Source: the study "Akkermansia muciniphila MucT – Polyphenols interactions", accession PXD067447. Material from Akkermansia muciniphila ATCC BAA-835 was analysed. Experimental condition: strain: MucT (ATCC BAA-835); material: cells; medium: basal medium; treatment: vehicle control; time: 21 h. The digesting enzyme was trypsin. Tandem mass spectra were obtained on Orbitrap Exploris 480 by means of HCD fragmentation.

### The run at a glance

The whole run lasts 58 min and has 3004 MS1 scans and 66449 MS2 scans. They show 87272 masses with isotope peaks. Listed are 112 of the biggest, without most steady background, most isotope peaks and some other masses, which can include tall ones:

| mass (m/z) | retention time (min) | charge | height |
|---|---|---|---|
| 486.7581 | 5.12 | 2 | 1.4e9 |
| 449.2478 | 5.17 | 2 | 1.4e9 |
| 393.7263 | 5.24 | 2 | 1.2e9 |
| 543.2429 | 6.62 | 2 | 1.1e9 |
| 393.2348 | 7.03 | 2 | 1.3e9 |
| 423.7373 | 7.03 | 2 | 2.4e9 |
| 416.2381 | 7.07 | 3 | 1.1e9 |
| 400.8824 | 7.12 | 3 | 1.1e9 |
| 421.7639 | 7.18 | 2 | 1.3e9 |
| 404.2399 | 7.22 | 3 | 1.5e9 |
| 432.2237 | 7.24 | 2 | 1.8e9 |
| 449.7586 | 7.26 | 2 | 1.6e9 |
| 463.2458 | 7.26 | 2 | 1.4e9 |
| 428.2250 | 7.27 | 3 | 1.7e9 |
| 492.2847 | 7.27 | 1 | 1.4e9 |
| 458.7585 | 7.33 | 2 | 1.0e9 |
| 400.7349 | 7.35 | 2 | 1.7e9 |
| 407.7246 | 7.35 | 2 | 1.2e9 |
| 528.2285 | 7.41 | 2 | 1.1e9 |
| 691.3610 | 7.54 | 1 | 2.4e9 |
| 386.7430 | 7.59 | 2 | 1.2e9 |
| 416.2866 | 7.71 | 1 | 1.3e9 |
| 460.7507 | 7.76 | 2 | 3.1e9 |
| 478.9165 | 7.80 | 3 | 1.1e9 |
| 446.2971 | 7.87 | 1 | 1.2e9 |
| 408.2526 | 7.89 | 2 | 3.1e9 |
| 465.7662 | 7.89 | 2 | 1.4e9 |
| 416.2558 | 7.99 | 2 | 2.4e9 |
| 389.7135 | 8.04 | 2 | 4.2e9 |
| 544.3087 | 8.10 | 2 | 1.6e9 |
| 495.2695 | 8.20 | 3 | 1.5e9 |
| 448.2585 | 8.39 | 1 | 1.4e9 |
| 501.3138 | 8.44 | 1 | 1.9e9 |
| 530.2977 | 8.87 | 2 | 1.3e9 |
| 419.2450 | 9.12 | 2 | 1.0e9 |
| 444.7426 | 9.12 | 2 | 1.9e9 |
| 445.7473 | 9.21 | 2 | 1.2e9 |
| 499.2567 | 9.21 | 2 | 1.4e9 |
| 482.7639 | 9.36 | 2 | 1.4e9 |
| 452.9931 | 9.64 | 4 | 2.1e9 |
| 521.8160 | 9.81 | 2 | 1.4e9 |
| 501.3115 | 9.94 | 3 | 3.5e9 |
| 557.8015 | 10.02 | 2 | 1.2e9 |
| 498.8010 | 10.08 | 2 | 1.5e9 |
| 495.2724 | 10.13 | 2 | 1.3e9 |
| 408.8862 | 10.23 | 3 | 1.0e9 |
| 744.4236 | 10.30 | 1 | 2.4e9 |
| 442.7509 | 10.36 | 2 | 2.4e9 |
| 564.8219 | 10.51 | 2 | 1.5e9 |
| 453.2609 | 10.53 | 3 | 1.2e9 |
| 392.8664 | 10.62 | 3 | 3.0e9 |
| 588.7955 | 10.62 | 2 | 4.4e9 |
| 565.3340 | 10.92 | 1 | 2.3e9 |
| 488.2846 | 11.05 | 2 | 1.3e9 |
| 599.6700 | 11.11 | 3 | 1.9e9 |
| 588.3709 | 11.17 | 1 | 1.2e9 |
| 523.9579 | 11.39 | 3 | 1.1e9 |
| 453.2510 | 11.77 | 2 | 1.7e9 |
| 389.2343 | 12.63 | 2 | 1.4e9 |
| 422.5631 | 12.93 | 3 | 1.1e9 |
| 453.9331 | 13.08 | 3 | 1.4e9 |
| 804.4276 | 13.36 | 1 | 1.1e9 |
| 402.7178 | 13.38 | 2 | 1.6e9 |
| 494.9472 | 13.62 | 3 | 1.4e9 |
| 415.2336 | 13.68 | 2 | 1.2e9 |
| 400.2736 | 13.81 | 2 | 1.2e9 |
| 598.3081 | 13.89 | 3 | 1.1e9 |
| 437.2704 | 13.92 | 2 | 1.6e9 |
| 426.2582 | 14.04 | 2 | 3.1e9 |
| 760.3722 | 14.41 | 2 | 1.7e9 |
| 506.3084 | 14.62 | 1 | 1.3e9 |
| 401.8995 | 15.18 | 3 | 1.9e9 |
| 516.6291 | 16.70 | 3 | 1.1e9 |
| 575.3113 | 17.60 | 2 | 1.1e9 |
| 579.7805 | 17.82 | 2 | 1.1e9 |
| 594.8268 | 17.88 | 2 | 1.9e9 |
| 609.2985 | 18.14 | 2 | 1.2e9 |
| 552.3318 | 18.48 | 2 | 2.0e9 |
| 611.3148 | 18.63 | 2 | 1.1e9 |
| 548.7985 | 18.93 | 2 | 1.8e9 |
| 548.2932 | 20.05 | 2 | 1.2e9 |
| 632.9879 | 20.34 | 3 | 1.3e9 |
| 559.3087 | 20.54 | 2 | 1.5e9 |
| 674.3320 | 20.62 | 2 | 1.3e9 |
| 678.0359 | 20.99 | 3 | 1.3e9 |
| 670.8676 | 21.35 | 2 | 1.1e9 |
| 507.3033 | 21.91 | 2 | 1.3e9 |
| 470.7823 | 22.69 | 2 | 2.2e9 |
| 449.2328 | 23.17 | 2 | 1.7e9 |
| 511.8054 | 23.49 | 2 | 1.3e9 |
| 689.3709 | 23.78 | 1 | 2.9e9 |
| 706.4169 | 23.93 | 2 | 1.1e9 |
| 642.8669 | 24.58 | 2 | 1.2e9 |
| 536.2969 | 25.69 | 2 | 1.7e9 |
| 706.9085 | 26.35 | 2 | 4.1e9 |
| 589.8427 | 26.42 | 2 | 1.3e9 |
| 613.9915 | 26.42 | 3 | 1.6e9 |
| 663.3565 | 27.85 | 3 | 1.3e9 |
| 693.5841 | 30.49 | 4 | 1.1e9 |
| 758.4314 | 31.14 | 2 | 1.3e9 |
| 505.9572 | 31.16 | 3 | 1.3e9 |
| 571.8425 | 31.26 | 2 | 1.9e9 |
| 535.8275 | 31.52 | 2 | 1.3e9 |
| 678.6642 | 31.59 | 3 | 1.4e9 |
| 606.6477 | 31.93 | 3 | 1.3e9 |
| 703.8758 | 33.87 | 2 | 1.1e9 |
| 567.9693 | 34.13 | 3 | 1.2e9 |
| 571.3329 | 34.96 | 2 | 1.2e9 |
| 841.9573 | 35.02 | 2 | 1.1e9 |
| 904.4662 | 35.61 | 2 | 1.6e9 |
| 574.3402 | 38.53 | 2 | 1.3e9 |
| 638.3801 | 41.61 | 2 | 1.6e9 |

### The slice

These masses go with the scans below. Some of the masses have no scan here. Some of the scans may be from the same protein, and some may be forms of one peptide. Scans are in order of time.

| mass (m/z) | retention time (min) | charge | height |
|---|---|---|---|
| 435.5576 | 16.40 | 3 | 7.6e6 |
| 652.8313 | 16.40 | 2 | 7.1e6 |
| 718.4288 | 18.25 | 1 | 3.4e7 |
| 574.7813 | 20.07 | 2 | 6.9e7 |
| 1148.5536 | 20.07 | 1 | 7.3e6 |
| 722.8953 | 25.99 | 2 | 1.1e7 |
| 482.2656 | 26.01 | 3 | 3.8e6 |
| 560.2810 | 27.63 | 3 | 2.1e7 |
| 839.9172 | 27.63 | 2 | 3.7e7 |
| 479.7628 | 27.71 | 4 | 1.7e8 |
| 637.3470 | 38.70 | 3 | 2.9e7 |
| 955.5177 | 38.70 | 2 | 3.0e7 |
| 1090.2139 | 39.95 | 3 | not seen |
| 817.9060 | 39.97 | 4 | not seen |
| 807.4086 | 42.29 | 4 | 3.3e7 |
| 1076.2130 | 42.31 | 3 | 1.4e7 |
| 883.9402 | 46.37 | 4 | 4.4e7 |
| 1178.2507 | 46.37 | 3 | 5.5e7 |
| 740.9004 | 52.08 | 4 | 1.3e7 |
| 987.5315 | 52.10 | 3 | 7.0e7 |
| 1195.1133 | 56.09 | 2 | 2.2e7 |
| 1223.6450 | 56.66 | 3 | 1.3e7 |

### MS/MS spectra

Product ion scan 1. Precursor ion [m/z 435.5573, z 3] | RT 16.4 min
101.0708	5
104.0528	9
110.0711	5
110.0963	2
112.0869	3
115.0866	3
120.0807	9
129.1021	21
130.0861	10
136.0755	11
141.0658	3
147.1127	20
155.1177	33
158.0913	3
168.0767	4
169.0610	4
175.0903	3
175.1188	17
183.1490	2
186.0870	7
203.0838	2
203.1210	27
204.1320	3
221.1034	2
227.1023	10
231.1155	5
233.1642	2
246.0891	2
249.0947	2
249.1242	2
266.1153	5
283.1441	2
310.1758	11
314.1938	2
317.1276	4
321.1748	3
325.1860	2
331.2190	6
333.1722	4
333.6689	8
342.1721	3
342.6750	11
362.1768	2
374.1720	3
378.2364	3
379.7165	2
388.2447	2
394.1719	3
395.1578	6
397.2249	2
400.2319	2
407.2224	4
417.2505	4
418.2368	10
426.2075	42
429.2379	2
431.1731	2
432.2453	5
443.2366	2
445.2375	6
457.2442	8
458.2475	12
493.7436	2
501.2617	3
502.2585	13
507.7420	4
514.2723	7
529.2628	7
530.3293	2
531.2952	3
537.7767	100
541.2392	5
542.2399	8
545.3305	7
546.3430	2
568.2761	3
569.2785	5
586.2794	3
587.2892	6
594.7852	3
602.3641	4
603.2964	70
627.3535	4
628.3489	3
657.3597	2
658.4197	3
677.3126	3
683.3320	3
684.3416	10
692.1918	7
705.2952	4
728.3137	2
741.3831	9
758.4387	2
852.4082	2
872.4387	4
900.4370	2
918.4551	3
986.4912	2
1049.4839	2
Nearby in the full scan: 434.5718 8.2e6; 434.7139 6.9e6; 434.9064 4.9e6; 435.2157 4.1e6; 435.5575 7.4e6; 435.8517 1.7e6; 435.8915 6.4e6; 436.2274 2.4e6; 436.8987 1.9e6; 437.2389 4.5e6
Proposed peptide: VMANMNIAERR
Certainty: 99%
Close rivals: nothing close
From: Type II secretion system protein E (Amuc_1585, B2ULL8)
Explained peaks: immonium M at 104.05, immonium R-NH3 at 112.09, y1-NH3 at 158.09, int. MA-CO at 175.09, y1 at 175.12, int. AN at 186.09, int. MA at 203.08, a2 at 203.12, b2 at 231.12, int. NM at 246.09, y2-NH3 at 314.19, int. MAN at 317.13, y2 at 331.22, y6²⁺ at 379.72, int. ANMN at 431.17, y3-NH3 at 443.24, y7²⁺ at 445.24, y8-NH3²⁺ at 493.74, y8²⁺ at 502.26, y4-NH3 at 514.27, y9-NH3²⁺ at 529.26, y4 at 531.30, y9²⁺ at 537.78, y10-NH3²⁺ at 594.79, y10²⁺ at 603.30, y5-NH3 at 627.35, y7-NH3 at 872.44, y8-NH3 at 986.49

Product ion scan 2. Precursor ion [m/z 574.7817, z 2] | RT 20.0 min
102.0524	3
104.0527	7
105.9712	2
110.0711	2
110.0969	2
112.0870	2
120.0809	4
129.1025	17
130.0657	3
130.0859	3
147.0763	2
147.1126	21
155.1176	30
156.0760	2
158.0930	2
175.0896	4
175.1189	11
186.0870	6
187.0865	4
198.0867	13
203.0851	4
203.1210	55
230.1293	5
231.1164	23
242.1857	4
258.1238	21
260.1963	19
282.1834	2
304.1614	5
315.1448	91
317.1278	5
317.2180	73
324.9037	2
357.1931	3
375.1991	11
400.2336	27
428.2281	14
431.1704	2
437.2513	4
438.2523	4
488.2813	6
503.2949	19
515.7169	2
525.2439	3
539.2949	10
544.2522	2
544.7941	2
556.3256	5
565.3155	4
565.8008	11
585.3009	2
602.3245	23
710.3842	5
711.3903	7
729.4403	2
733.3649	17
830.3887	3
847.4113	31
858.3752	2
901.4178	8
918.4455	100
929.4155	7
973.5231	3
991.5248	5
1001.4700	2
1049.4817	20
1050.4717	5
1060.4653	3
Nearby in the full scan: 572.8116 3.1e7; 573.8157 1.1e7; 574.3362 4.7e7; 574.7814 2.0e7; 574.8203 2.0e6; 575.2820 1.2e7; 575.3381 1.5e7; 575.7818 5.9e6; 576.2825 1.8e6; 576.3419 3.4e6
Compared with scan 1, the neutral mass is about 156.10 Da lighter. Shared peaks include that scan's b2 and y1. Shifted by that mass, divided by the ion's charge: that scan's y4 to 375.20 (y3 here), y10²⁺ to 525.24 (y9²⁺ here).
Proposed peptide: VMANMNIAER
Certainty: 99%
Close rivals: nothing close
From: Type II secretion system protein E (Amuc_1585, B2ULL8)
Explained peaks: immonium M at 104.05, immonium R-NH3 at 112.09, y1-NH3 at 158.09, y1 at 175.12, a2 at 203.12, b2 at 231.12, y2 at 304.16, int. MAN at 317.13, y3 at 375.20, int. ANMN at 431.17, y4 at 488.28, y9²⁺ at 525.24, y5-NH3 at 585.30, y5 at 602.32, y6 at 733.36, y7-NH3 at 830.39, y7 at 847.41, y8-NH3 at 901.42, y8 at 918.45, y9 at 1049.48

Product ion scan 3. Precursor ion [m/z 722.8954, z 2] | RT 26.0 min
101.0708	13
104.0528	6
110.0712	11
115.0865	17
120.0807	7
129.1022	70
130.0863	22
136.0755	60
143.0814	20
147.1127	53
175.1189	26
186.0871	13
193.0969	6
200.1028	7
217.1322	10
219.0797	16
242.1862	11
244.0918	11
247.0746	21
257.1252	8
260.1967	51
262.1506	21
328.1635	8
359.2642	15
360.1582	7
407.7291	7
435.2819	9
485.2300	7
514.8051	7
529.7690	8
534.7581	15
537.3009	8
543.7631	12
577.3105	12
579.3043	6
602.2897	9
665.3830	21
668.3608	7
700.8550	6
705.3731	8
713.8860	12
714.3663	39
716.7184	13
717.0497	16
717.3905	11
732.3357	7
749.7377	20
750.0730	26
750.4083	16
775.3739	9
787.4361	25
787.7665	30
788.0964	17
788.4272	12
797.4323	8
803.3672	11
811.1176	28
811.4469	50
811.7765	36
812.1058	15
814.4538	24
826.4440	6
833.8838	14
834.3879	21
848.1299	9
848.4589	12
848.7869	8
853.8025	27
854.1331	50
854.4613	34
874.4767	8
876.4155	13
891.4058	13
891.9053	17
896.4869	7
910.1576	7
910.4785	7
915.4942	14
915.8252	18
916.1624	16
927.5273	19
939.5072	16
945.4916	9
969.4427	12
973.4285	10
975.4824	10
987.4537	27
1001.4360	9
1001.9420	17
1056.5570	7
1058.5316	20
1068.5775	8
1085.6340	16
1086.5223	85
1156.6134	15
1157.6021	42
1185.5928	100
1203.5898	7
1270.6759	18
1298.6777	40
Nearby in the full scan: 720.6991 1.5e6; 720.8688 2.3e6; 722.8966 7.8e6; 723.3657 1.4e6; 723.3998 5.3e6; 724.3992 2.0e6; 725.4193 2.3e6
Proposed peptide: DMITDRAPSVVLK
Certainty: 99%
Close rivals: nothing close
From: Type II secretion system protein E (Amuc_1585, B2ULL8)
Explained peaks: immonium M at 104.05, y1-H2O at 129.10, y1-NH3 at 130.09, y1 at 147.11, a2 at 219.08, y2-H2O at 242.19, b2 at 247.07, y2 at 260.20, y3 at 359.26, b3 at 360.16, y8²⁺ at 435.28, b9-H2O²⁺ at 485.23, b10-H2O²⁺ at 534.76, b10²⁺ at 543.76, y12²⁺ at 665.38, precursor-H2O²⁺ at 713.89, b6 at 732.34, a7 at 775.37, b7 at 803.37, b9-H2O at 969.44, b9 at 987.45, a10 at 1058.53, y10 at 1085.63, b10 at 1086.52, a11 at 1157.60, b11 at 1185.59, a12 at 1270.68, b12 at 1298.68

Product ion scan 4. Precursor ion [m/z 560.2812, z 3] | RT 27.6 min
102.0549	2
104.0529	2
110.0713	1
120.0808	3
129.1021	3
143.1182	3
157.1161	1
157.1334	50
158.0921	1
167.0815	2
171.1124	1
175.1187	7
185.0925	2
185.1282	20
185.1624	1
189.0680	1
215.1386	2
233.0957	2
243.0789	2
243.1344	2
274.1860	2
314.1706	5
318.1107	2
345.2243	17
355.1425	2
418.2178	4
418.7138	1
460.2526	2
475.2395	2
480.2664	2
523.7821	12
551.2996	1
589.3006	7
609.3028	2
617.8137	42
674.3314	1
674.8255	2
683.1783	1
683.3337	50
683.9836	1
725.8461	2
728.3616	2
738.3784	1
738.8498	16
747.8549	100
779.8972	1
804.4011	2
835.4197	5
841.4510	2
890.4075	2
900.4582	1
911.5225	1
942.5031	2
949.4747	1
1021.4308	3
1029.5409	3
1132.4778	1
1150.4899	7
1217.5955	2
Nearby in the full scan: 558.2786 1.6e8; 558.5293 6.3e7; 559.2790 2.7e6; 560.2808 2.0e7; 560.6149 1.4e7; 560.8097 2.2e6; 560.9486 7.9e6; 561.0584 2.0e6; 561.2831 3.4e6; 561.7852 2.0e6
Proposed peptide: AIEMGMSTLREDGLR
Certainty: 99%
Close rivals: nothing close
From: Type II secretion system protein E (Amuc_1585, B2ULL8)
Explained peaks: immonium E at 102.05, immonium M at 104.05, int. GL-CO at 143.12, a2 at 157.13, y1-NH3 at 158.09, int. GL at 171.11, y1 at 175.12, b2 at 185.13, int. MG at 189.07, int. TL at 215.14, int. IE at 243.13, b3 at 314.17, int. EMG at 318.11, y3 at 345.22, y4 at 460.25, y8²⁺ at 480.27, y9²⁺ at 523.78, y11-NH3²⁺ at 609.30, y11²⁺ at 617.81, y12-H2O²⁺ at 674.33, y12-NH3²⁺ at 674.83, y12²⁺ at 683.33, y6-NH3 at 728.36, y13-H2O²⁺ at 738.85, y13²⁺ at 747.85, y14²⁺ at 804.40, y7-NH3 at 841.45, y8-NH3 at 942.50, y9-NH3 at 1029.54, y11-NH3 at 1217.60

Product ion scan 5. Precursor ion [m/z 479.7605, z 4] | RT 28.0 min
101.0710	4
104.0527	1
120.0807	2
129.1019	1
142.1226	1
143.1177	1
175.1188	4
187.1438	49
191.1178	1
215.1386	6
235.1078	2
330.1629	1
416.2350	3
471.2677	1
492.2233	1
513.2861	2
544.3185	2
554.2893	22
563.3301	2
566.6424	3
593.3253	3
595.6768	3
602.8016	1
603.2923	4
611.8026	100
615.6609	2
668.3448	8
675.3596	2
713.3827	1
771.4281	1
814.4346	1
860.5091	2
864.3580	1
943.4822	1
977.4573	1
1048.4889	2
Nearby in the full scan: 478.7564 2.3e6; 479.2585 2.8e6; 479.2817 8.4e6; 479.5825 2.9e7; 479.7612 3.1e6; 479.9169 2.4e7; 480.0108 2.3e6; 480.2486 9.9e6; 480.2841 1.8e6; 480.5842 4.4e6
Proposed peptide: AFLRQDPDRILVGEMR
Certainty: 90%
Close rivals: nothing close
From: Type II secretion system protein E (Amuc_1585, B2ULL8)
Explained peaks: immonium Q at 101.07, immonium M at 104.05, immonium F at 120.08, y1 at 175.12, a2 at 191.12, b4-NH3 at 471.27, y4 at 492.22, y14³⁺ at 566.64, y10²⁺ at 593.33, y15³⁺ at 615.66

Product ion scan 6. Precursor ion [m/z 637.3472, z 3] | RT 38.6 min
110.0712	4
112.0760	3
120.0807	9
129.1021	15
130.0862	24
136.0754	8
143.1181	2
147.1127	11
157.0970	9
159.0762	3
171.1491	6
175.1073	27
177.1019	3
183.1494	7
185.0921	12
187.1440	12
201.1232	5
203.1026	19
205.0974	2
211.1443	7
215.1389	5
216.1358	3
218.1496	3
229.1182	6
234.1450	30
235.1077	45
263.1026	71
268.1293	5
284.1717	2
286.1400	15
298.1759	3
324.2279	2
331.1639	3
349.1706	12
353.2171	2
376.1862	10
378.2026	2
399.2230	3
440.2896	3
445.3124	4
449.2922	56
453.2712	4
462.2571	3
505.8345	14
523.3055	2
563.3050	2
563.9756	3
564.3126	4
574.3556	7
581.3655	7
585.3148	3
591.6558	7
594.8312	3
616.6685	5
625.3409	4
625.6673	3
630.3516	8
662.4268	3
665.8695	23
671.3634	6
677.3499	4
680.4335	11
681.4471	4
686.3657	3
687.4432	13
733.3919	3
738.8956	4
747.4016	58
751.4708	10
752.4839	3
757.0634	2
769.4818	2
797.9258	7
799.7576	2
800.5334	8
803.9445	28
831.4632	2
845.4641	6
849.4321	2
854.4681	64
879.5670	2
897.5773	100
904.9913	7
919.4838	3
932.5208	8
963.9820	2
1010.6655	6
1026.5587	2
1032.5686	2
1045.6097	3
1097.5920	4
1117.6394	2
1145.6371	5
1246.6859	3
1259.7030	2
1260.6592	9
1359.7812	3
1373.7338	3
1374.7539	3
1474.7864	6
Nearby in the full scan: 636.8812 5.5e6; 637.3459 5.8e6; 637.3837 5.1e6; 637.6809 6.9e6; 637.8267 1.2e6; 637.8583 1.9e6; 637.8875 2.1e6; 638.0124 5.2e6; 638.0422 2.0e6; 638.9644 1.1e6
Proposed peptide: TTTLYAALREINTIDSK
Certainty: 99%
Close rivals: nothing close
From: Type II secretion system protein E (Amuc_1585, B2ULL8)
Explained peaks: y1-H2O at 129.10, y1-NH3 at 130.09, immonium Y at 136.08, y1 at 147.11, a2 at 175.11, b2-H2O at 185.09, b2 at 203.10, y2-H2O at 216.14, y2 at 234.15, b3-H2O at 286.14, y3-H2O at 331.16, y3 at 349.17, int. TLY at 378.20, b4-H2O at 399.22, y4 at 462.26, y5 at 563.31, y10²⁺ at 594.83, y11²⁺ at 630.35, y12²⁺ at 665.87, y6 at 677.35, y13-NH3²⁺ at 738.90, y13²⁺ at 747.40, y14²⁺ at 803.94, y15-H2O²⁺ at 845.46, y15²⁺ at 854.47, y16²⁺ at 904.99, y11 at 1259.70
Another precursor seems to contribute: DFLPLLEKVAK, 2+, precursor 636.88. Ions: y2 at 218.15, b2 at 263.10, b3 at 376.19, y4 at 445.31, y5 at 574.36, y6 at 687.44, y8 at 897.58, y9 at 1010.67

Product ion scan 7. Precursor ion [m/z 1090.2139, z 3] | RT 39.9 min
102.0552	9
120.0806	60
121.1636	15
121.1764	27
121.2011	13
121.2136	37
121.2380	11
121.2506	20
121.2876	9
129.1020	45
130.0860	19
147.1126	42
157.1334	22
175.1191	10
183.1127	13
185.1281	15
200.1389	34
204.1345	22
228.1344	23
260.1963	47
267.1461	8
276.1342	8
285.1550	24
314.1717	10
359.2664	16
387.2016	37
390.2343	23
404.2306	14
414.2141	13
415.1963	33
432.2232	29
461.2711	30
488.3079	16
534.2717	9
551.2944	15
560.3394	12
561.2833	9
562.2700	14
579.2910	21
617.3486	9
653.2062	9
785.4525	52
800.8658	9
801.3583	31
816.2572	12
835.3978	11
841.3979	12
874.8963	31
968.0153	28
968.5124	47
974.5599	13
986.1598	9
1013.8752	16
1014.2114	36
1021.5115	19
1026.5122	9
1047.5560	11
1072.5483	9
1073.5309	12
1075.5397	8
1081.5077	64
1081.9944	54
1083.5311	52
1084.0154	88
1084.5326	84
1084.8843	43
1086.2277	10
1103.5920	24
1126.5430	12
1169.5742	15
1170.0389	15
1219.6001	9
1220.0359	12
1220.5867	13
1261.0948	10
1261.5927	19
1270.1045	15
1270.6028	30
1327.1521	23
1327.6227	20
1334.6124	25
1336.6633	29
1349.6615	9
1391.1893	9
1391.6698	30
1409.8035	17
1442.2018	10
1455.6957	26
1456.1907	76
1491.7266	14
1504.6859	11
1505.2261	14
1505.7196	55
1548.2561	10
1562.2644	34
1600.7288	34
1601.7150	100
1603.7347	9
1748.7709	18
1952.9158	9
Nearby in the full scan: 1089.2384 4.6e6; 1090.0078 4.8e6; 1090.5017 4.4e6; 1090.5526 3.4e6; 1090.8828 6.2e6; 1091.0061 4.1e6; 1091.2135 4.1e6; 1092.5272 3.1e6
Proposed peptide: AIEMGMSTLREDGLRNIYDGNTTIEEVLK
Certainty: 90%
Close rivals: nothing close
From: Type II secretion system protein E (Amuc_1585, B2ULL8)
Explained peaks: immonium E at 102.06, y1-H2O at 129.10, y1-NH3 at 130.09, y1 at 147.11, a2 at 157.13, b2 at 185.13, y2 at 260.20, b3 at 314.17, y3 at 359.27, y4 at 488.31, y5 at 617.35, y17²⁺ at 968.02, y17²⁺ isotope at 968.51, b10-H2O at 1072.55, b10-NH3 at 1073.53, b19²⁺ at 1083.53, precursor-NH3³⁺ at 1084.53, y10 at 1103.59, b11 at 1219.60, b23-H2O²⁺ at 1261.09, b23-NH3²⁺ at 1261.59, b23²⁺ at 1270.10, b23²⁺ isotope at 1270.60, b12 at 1334.61, b25²⁺ at 1391.19, b26²⁺ at 1455.70, b26²⁺ isotope at 1456.19, b14 at 1504.69, b27²⁺ at 1505.23

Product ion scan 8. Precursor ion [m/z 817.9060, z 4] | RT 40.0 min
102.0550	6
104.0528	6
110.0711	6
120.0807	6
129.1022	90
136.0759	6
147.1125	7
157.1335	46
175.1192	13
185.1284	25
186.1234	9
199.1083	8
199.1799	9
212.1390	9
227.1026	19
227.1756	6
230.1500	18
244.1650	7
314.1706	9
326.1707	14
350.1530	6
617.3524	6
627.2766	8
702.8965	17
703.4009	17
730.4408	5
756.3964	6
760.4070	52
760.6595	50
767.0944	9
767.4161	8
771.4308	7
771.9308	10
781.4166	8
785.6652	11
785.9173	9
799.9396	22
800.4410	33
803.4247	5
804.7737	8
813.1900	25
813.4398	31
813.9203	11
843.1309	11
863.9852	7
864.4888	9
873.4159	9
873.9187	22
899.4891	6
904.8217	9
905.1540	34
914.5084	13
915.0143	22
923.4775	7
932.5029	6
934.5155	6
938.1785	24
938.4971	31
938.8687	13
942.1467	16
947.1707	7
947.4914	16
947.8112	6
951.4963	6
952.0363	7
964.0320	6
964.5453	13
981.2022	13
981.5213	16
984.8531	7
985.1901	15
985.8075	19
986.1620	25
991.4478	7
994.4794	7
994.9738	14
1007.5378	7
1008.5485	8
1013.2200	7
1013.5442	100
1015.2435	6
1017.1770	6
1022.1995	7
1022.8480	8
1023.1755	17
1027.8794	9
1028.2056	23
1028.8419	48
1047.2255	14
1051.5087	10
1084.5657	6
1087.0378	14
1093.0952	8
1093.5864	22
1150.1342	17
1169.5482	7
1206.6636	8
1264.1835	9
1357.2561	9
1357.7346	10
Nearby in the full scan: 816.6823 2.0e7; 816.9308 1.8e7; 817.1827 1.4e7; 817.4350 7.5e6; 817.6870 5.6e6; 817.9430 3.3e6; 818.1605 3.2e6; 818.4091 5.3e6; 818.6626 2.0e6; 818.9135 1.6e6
Same neutral mass as scan 7, at another charge and at about the same time. The peaks in common include scan 7's b2, b3, y1 and y5.
Proposed peptide: AIEMGMSTLREDGLRNIYDGNTTIEEVLK
Certainty: 60%
Close rivals: other - 40%
From: Type II secretion system protein E (Amuc_1585, B2ULL8), if the peptide is right
Explained peaks: immonium E at 102.06, immonium M at 104.05, y1-H2O at 129.10, immonium Y at 136.08, y1 at 147.11, a2 at 157.13, b2 at 185.13, b3 at 314.17, y5 at 617.35, y6 at 730.44, y8-H2O at 914.51, y25³⁺ at 942.15, y26³⁺ at 985.81, y27³⁺ at 1028.84

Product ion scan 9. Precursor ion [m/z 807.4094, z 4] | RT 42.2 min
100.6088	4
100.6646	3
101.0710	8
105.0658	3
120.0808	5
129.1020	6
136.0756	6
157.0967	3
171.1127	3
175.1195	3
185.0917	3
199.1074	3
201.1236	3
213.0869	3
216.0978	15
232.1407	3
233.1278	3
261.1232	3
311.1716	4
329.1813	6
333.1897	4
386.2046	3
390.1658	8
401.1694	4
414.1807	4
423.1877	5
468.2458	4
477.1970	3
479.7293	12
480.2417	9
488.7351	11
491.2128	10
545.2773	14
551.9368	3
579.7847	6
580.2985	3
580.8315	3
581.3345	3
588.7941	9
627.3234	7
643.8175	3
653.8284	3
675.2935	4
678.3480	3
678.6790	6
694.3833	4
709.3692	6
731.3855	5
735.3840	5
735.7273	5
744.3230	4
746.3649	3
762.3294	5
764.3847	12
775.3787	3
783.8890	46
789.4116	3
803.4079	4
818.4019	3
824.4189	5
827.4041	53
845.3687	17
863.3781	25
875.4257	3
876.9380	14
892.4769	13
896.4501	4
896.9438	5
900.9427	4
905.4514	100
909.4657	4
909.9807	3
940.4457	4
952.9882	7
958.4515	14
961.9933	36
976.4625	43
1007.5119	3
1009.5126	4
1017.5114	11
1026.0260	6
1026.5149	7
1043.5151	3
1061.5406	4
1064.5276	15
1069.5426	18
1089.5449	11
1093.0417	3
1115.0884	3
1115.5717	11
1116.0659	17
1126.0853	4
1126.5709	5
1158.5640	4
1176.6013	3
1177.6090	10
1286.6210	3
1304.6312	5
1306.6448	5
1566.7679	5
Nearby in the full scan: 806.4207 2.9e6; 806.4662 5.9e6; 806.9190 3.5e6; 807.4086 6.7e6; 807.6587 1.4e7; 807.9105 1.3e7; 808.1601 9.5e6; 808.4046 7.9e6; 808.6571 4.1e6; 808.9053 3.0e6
Proposed peptide: TPYEPSSTILSQLGVSPYELGDKHFFTGR
Certainty: 85%
Close rivals: PTYEPSSTILSQLGVSPYELGDKHFFTGR - 10%
These differ by one swap of neighbours.
From: Type II secretion system protein E (Amuc_1585, B2ULL8)
Explained peaks under the best match: immonium Q at 101.07, immonium F at 120.08, int. GV-CO at 129.10, immonium Y at 136.08, int. GV at 157.10, a2 at 171.11, y1 at 175.12, int. PS at 185.09, b2 at 199.11, int. LS at 201.12, int. SQ at 216.10, y2 at 232.14, int. PY-CO at 233.13, int. PY at 261.12, int. LSQ-H2O at 311.17, int. LSQ at 329.18, y3 at 333.19, int. SQLG at 386.20, int. PYE at 390.17, int. EPSS at 401.17, int. YEPS at 477.20, b4 at 491.21, y14³⁺ at 551.94, y10-H2O²⁺ at 580.30, y5 at 627.32, y11²⁺ at 653.83, b6 at 675.29, b7-H2O at 744.32, y6-H2O at 746.36, b7 at 762.33, y6 at 764.38, y13-NH3²⁺ at 775.38, y13²⁺ at 783.89, y14-H2O²⁺ at 818.40, y14²⁺ at 827.40, b8-H2O at 845.37, b8 at 863.38, y15²⁺ at 876.94, y7 at 892.48, y16-H2O²⁺ at 896.45, y16-NH3²⁺ at 896.94, y16²⁺ at 905.45, y17-H2O²⁺ at 952.99, b9-H2O at 958.45, y17²⁺ at 961.99, b9 at 976.46, y8 at 1007.51, y18-NH3²⁺ at 1017.51, y18²⁺ at 1026.03, y9 at 1064.53, y19²⁺ at 1069.54, b10 at 1089.54, y20²⁺ at 1126.09, b11-H2O at 1158.56, y10 at 1177.61, b12-H2O at 1286.62, b12 at 1304.63, y11 at 1306.64, y13 at 1566.77

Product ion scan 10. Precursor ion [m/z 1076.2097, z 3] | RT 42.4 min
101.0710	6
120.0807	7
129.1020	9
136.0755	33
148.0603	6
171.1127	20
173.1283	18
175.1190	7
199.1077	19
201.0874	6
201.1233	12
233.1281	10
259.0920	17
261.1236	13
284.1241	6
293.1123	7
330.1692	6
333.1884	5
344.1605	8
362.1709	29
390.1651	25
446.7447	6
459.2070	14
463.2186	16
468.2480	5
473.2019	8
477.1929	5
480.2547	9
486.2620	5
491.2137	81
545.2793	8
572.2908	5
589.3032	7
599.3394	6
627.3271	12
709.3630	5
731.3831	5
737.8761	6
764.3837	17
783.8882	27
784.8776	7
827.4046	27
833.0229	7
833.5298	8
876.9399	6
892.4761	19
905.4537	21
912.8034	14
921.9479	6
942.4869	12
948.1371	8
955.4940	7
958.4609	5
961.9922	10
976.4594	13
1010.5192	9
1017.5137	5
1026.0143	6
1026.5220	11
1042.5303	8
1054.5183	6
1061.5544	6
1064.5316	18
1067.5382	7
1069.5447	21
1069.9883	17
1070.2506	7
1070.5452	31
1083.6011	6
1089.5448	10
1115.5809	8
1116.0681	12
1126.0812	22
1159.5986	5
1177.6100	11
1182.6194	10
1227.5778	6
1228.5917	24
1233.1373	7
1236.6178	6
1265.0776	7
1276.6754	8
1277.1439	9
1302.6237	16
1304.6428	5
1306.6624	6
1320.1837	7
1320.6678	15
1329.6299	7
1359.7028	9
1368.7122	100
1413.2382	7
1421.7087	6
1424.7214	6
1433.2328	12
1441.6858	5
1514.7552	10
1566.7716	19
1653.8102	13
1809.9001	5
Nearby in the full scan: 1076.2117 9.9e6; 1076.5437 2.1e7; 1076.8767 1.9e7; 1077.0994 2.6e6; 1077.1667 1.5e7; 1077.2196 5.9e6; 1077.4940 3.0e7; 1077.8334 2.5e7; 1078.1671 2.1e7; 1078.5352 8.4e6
Same neutral mass as scan 9, in a different charge state and at about the same time. Shared peaks include scan 9's y13²⁺, y14²⁺, y15²⁺, y16²⁺, y17²⁺, y18²⁺, y19²⁺ and y20²⁺.
Proposed peptide: TPYEPSSTILSQLGVSPYELGDKHFFTGR
Certainty: 99%
Close rivals: nothing close
From: Type II secretion system protein E (Amuc_1585, B2ULL8)
Explained peaks: immonium Q at 101.07, immonium F at 120.08, immonium Y at 136.08, a2 at 171.11, y1 at 175.12, b2 at 199.11, int. PY-CO at 233.13, int. PY at 261.12, int. YE at 293.11, y3 at 333.19, b3-H2O at 344.16, b3 at 362.17, int. PYE at 390.17, y7²⁺ at 446.74, a4 at 463.22, b4-H2O at 473.20, y4 at 480.25, b4 at 491.21, y10²⁺ at 589.30, int. PSSTIL at 599.34, y5 at 627.33, y6 at 764.38, y13²⁺ at 783.89, y14²⁺ at 827.40, y15²⁺ at 876.94, y7 at 892.48, y16²⁺ at 905.45, b9-H2O at 958.46, y17²⁺ at 961.99, b9 at 976.46, y18-NH3²⁺ at 1017.51, y18²⁺ at 1026.01, y18²⁺ isotope at 1026.52, y28³⁺ at 1042.53, a10 at 1061.55, y9 at 1064.53, y19²⁺ at 1069.54, precursor-NH3³⁺ at 1070.55, b10 at 1089.54, y20²⁺ at 1126.08, y10-H2O at 1159.60, y10 at 1177.61, y21²⁺ at 1182.62, y22²⁺ at 1233.14, y23²⁺ at 1276.68, b12 at 1304.64, y11 at 1306.66, y24²⁺ at 1320.18, y25-H2O²⁺ at 1359.70, y25²⁺ at 1368.71, y26-NH3²⁺ at 1424.72, y26²⁺ at 1433.23, y27²⁺ at 1514.76, y13 at 1566.77, y14 at 1653.81, y16 at 1809.90
Another precursor seems to contribute: SLEEIEGYFTTGKMPEDPKMIGEGIEAEE, 3+, precursor 1077.16. Ions: y1 at 148.06, b2 at 201.12, b3 at 330.17, b4 at 459.21, b5 at 572.29, y12 at 1302.62

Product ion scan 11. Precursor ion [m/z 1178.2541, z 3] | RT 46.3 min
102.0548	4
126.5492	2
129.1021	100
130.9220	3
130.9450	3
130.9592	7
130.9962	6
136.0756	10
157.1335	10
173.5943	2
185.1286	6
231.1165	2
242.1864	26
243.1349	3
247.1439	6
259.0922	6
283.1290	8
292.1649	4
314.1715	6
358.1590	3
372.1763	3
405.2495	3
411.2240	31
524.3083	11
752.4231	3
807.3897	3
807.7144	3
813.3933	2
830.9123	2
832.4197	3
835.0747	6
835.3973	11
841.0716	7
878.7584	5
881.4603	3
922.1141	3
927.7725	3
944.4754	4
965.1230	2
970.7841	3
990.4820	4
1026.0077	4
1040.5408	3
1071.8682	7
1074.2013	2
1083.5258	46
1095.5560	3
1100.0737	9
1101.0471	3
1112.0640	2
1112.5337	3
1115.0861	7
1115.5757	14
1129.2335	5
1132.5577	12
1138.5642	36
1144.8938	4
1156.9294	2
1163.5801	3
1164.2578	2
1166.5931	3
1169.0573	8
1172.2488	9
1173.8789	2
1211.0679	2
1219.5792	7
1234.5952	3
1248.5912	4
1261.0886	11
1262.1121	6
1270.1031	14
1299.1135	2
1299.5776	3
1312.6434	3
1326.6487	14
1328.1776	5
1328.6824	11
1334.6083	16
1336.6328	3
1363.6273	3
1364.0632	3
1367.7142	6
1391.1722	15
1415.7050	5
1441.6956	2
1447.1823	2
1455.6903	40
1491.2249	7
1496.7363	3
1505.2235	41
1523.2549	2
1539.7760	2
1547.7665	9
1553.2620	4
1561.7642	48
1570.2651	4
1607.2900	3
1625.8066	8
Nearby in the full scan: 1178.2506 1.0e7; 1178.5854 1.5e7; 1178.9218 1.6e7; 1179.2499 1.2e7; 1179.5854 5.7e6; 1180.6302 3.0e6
Against scan 7, the neutral mass is about 264.12 Da heavier. The peaks in common include scan 7's b3, b11, b12, b19²⁺, b23²⁺, b25²⁺, b26²⁺ and b27²⁺. Shifted by that mass: scan 7's y1 to 411.22 (y3 here), y2 to 524.31 (y4 here), y4 to 752.42 (y6 here), y5 to 881.46 (y7 here), y10 to 1367.71 (y12 here).
Proposed peptide: AIEMGMSTLREDGLRNIYDGNTTIEEVLKYT
Certainty: 99%
Close rivals: nothing close
From: Type II secretion system protein E (Amuc_1585, B2ULL8)
Explained peaks: y1-H2O at 102.05, immonium Y at 136.08, a2 at 157.13, b2 at 185.13, int. LK at 242.19, int. IE at 243.13, int. EE at 259.09, y2 at 283.13, int. KY at 292.16, b3 at 314.17, int. EEV at 358.16, int. IEE at 372.18, int. LKY at 405.25, y3 at 411.22, y4 at 524.31, y6 at 752.42, b15²⁺ at 830.91, y7 at 881.46, b17²⁺ at 944.48, b18²⁺ at 1026.01, b19²⁺ at 1083.53, y19²⁺ at 1100.07, b21²⁺ at 1169.06, precursor-H2O³⁺ at 1172.25, b22-NH3²⁺ at 1211.07, b11 at 1219.58, b23-H2O²⁺ at 1261.09, b23²⁺ at 1270.10, b24²⁺ at 1326.65, b12 at 1334.61, y12 at 1367.71, b25²⁺ at 1391.17, b26-NH3²⁺ at 1447.18, b26²⁺ at 1455.69, b27²⁺ at 1505.22, b28-NH3²⁺ at 1553.26, b28²⁺ at 1561.76, b29²⁺ at 1625.81

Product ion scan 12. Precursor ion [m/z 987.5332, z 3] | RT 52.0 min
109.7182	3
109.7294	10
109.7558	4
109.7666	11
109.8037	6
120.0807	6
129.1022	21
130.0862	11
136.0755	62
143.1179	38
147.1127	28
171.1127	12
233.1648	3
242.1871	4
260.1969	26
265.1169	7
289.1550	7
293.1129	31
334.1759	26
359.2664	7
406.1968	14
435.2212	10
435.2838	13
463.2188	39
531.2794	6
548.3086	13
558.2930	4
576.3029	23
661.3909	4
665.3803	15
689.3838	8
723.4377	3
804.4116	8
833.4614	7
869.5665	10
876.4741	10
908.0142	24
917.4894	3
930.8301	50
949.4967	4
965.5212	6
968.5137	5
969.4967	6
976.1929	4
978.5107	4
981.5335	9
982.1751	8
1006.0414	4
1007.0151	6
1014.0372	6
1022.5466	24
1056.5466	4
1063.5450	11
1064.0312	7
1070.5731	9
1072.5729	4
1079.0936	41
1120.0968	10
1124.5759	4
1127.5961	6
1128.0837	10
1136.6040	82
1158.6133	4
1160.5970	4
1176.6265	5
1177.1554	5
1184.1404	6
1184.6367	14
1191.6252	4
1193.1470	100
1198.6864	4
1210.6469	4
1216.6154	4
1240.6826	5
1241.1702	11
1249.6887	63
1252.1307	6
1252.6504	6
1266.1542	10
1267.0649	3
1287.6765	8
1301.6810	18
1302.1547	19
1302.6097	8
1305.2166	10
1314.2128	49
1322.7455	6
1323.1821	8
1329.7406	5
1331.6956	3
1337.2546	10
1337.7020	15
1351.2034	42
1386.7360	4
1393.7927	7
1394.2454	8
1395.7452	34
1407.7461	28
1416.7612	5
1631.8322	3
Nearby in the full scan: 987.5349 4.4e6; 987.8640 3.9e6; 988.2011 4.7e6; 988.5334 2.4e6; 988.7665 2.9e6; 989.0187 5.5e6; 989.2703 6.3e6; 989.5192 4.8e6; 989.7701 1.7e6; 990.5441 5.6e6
Relative to scan 3, this peptide measures about 1515.80 Da heavier. Recurring here: scan 3's y1, y2, y3, y8²⁺ and y12²⁺. Moved by the same mass, divided by the ion's charge: that scan's b10²⁺ to 1301.68 (b23²⁺ here).
Proposed peptide: GIYELLDINDTLRDMITDRAPSVVLK
Certainty: 99%
Close rivals: nothing close
From: Type II secretion system protein E (Amuc_1585, B2ULL8)
Explained peaks: y1-H2O at 129.10, y1-NH3 at 130.09, immonium Y at 136.08, a2 at 143.12, y1 at 147.11, b2 at 171.11, y2-H2O at 242.19, y2 at 260.20, int. YE-CO at 265.12, int. YE at 293.11, b3 at 334.18, y3 at 359.27, int. IYE at 406.20, a4 at 435.22, y8²⁺ at 435.28, b4 at 463.22, a5 at 548.31, b5-H2O at 558.29, b5 at 576.30, a6 at 661.39, y12²⁺ at 665.38, b6 at 689.38, b7 at 804.41, y8 at 869.57, y23³⁺ at 876.47, y16²⁺ at 908.01, b8 at 917.49, y24³⁺ at 930.83, y17²⁺ at 965.52, precursor-H2O³⁺ at 981.53, y18-NH3²⁺ at 1014.04, y18²⁺ at 1022.55, y19-NH3²⁺ at 1070.57, y19²⁺ at 1079.09, b19²⁺ at 1124.58, y20-H2O²⁺ at 1127.60, y20-NH3²⁺ at 1128.08, y20²⁺ at 1136.60, y21-H2O²⁺ at 1184.14, y21-NH3²⁺ at 1184.64, y21²⁺ at 1193.15, y22-H2O²⁺ at 1240.68, y22-NH3²⁺ at 1241.17, y22²⁺ at 1249.69, b22²⁺ at 1252.13, b23²⁺ at 1301.68, y23-H2O²⁺ at 1305.22, y23²⁺ at 1314.21, y12 at 1329.74, b24²⁺ at 1351.20, y24-H2O²⁺ at 1386.74, y24²⁺ at 1395.75, b25²⁺ at 1407.75, b14 at 1631.83

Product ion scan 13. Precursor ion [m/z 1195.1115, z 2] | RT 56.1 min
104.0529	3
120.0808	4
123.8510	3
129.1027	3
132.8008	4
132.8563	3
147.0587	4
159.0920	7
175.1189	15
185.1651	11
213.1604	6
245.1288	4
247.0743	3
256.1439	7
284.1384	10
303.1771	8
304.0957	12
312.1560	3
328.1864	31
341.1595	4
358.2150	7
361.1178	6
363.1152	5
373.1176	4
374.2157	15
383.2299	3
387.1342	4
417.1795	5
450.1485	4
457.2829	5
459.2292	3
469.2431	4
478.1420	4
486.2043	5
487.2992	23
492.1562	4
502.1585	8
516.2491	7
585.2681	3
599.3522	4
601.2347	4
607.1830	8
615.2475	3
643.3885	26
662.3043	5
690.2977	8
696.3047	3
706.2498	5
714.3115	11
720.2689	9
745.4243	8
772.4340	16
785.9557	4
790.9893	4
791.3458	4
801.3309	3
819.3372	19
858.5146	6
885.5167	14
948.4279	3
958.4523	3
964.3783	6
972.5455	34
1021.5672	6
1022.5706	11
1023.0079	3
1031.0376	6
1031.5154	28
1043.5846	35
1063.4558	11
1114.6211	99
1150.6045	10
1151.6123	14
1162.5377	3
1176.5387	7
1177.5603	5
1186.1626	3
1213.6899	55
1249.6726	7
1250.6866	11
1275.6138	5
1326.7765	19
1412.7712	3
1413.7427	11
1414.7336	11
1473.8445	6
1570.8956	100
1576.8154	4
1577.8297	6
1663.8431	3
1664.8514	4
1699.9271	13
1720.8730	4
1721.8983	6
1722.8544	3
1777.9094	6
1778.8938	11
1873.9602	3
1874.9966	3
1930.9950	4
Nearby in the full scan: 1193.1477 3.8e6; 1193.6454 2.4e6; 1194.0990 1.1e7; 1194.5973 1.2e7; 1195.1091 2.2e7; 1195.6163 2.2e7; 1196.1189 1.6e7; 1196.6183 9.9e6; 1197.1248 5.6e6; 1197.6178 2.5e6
Proposed peptide: LVDMGC[Propionamide]EPFLVAASLEGVLAQR
Certainty: 90%
Close rivals: nothing close
From: Type II secretion system protein E (Amuc_1585, B2ULL8)
Explained peaks: immonium M at 104.05, immonium F at 120.08, y1 at 175.12, a2 at 185.17, b2 at 213.16, int. PF at 245.13, int. DM at 247.07, y2 at 303.18, int. C[Propionamide]E at 304.10, b3 at 328.19, int. PFL at 358.22, int. GC[Propionamide]E at 361.12, int. MGC[Propionamide] at 363.12, y3 at 374.22, int. PFLV at 457.28, b4 at 459.23, int. DMGC[Propionamide] at 478.14, y4 at 487.30, int. MGC[Propionamide]E at 492.16, b5 at 516.25, int. PFLVAA at 599.35, y6 at 643.39, a6 at 662.30, b6 at 690.30, y7 at 772.43, y15²⁺ at 785.96, a7 at 791.35, b7-H2O at 801.33, b7 at 819.34, y8 at 885.52, y9 at 972.55, y19-NH3²⁺ at 1023.01, y19²⁺ at 1031.52, y10 at 1043.58, b9 at 1063.46, y11 at 1114.62, b10 at 1176.54, y12 at 1213.69, b11 at 1275.61, y13 at 1326.78, y14 at 1473.84, y15 at 1570.90, y16 at 1699.93, y18 at 1931.00

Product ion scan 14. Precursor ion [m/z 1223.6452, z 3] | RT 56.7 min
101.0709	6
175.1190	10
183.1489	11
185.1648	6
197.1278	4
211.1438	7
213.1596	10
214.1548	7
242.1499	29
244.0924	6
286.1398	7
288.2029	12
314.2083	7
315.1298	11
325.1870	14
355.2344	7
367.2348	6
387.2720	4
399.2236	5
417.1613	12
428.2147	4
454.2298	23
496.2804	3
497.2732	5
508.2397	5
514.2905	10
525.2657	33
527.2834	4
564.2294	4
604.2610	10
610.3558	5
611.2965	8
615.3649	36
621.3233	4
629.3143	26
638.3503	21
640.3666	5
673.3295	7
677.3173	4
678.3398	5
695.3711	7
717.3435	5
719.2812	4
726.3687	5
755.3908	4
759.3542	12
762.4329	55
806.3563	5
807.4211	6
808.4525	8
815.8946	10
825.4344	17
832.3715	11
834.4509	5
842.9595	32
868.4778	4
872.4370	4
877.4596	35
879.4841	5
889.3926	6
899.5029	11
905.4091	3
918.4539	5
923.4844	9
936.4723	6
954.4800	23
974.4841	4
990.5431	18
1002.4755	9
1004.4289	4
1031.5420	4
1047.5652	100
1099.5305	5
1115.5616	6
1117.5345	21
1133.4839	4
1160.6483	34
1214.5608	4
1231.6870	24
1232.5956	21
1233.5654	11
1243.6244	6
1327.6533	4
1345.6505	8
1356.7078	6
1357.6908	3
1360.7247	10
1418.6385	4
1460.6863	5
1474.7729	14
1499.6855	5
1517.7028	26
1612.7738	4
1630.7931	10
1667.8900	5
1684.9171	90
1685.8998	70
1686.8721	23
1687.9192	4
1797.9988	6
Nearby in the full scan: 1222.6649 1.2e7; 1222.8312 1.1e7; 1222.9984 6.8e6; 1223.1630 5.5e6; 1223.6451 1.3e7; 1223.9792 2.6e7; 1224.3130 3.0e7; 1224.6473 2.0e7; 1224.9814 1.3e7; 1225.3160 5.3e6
Proposed peptide: VLTAEDPVEYDIDGIIQIPINEAIGLDFPMVLR
Certainty: 99%
Close rivals: nothing close
From: Type II secretion system protein E (Amuc_1585, B2ULL8)
Explained peaks: immonium Q at 101.07, y1 at 175.12, int. IP-CO at 183.15, a2 at 185.16, int. PV at 197.13, int. IP at 211.14, b2 at 213.16, int. IQ-CO at 214.15, int. IQ at 242.15, int. NE at 244.09, int. IDG at 286.14, y2 at 288.20, b3 at 314.21, int. NEA at 315.13, int. PIN at 325.19, int. IIQ at 355.23, b4-H2O at 367.23, y3 at 387.27, int. IDGI at 399.22, int. TAED at 417.16, int. INEA at 428.21, int. PINE at 454.23, b5-H2O at 496.28, b5 at 514.29, int. PINEA at 525.27, int. PVEYD at 604.26, y5 at 615.36, b6 at 629.31, int. PINEAI at 638.35, int. PVEYDI at 717.34, b7 at 726.37, y6 at 762.43, b8-H2O at 807.42, b8 at 825.43, y15-NH3²⁺ at 834.45, y15²⁺ at 842.96, y7 at 877.46, y16²⁺ at 899.50, b9-H2O at 936.47, b9 at 954.48, y8 at 990.54, y9 at 1047.57, b10-H2O at 1099.53, b10 at 1117.53, y10 at 1160.65, b11-H2O at 1214.56, y11 at 1231.69, b12-H2O at 1327.65, b12 at 1345.65, y12 at 1360.72, b13 at 1460.69, y13 at 1474.77, b14-H2O at 1499.69, b14 at 1517.70, b15-H2O at 1612.77, b15 at 1630.79, y15-NH3 at 1667.89, y15 at 1684.92, y16 at 1798.00

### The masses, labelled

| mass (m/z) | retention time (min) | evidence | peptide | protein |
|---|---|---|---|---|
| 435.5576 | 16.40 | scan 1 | VMANMNIAERR | Type II secretion system protein E (B2ULL8) |
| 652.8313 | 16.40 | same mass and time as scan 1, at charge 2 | VMANMNIAERR | Type II secretion system protein E (B2ULL8) |
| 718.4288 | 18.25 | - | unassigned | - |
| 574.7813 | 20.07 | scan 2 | VMANMNIAER | Type II secretion system protein E (B2ULL8) |
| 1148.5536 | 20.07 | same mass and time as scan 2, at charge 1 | VMANMNIAER | Type II secretion system protein E (B2ULL8) |
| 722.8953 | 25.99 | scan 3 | DMITDRAPSVVLK | Type II secretion system protein E (B2ULL8) |
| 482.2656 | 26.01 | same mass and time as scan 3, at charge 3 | DMITDRAPSVVLK | Type II secretion system protein E (B2ULL8) |
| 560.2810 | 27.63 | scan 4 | AIEMGMSTLREDGLR | Type II secretion system protein E (B2ULL8) |
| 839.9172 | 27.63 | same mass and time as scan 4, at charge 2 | AIEMGMSTLREDGLR | Type II secretion system protein E (B2ULL8) |
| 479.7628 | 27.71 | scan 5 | AFLRQDPDRILVGEMR | Type II secretion system protein E (B2ULL8) |
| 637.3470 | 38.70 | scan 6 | TTTLYAALREINTIDSK | Type II secretion system protein E (B2ULL8) |
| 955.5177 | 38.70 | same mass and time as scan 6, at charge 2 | TTTLYAALREINTIDSK | Type II secretion system protein E (B2ULL8) |
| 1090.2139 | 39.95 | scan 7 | AIEMGMSTLREDGLRNIYDGNTTIEEVLK | Type II secretion system protein E (B2ULL8) |
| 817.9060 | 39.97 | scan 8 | AIEMGMSTLREDGLRNIYDGNTTIEEVLK (uncertain) | Type II secretion system protein E (B2ULL8), if the peptide is right |
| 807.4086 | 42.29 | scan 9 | TPYEPSSTILSQLGVSPYELGDKHFFTGR | Type II secretion system protein E (B2ULL8) |
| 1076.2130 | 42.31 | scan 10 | TPYEPSSTILSQLGVSPYELGDKHFFTGR | Type II secretion system protein E (B2ULL8) |
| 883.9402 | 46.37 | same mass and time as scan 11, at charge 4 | AIEMGMSTLREDGLRNIYDGNTTIEEVLKYT | Type II secretion system protein E (B2ULL8) |
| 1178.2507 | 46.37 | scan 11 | AIEMGMSTLREDGLRNIYDGNTTIEEVLKYT | Type II secretion system protein E (B2ULL8) |
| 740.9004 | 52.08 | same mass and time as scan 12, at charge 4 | GIYELLDINDTLRDMITDRAPSVVLK | Type II secretion system protein E (B2ULL8) |
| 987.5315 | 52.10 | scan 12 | GIYELLDINDTLRDMITDRAPSVVLK | Type II secretion system protein E (B2ULL8) |
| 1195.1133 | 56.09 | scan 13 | LVDMGC[Propionamide]EPFLVAASLEGVLAQR | Type II secretion system protein E (B2ULL8) |
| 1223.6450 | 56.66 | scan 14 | VLTAEDPVEYDIDGIIQIPINEAIGLDFPMVLR | Type II secretion system protein E (B2ULL8) |

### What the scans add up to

- Scans 1, 2, 3, 4, 5, 6, 7, 9, 10, 11, 12, 13 and 14: 12 peptides of Type II secretion system protein E (Amuc_1585, B2ULL8). These scans cover residues 230-240, 320-385, 419-440, 451-479, 494-519 and 522-552 of its 552 residues. Scan 8 may belong here too.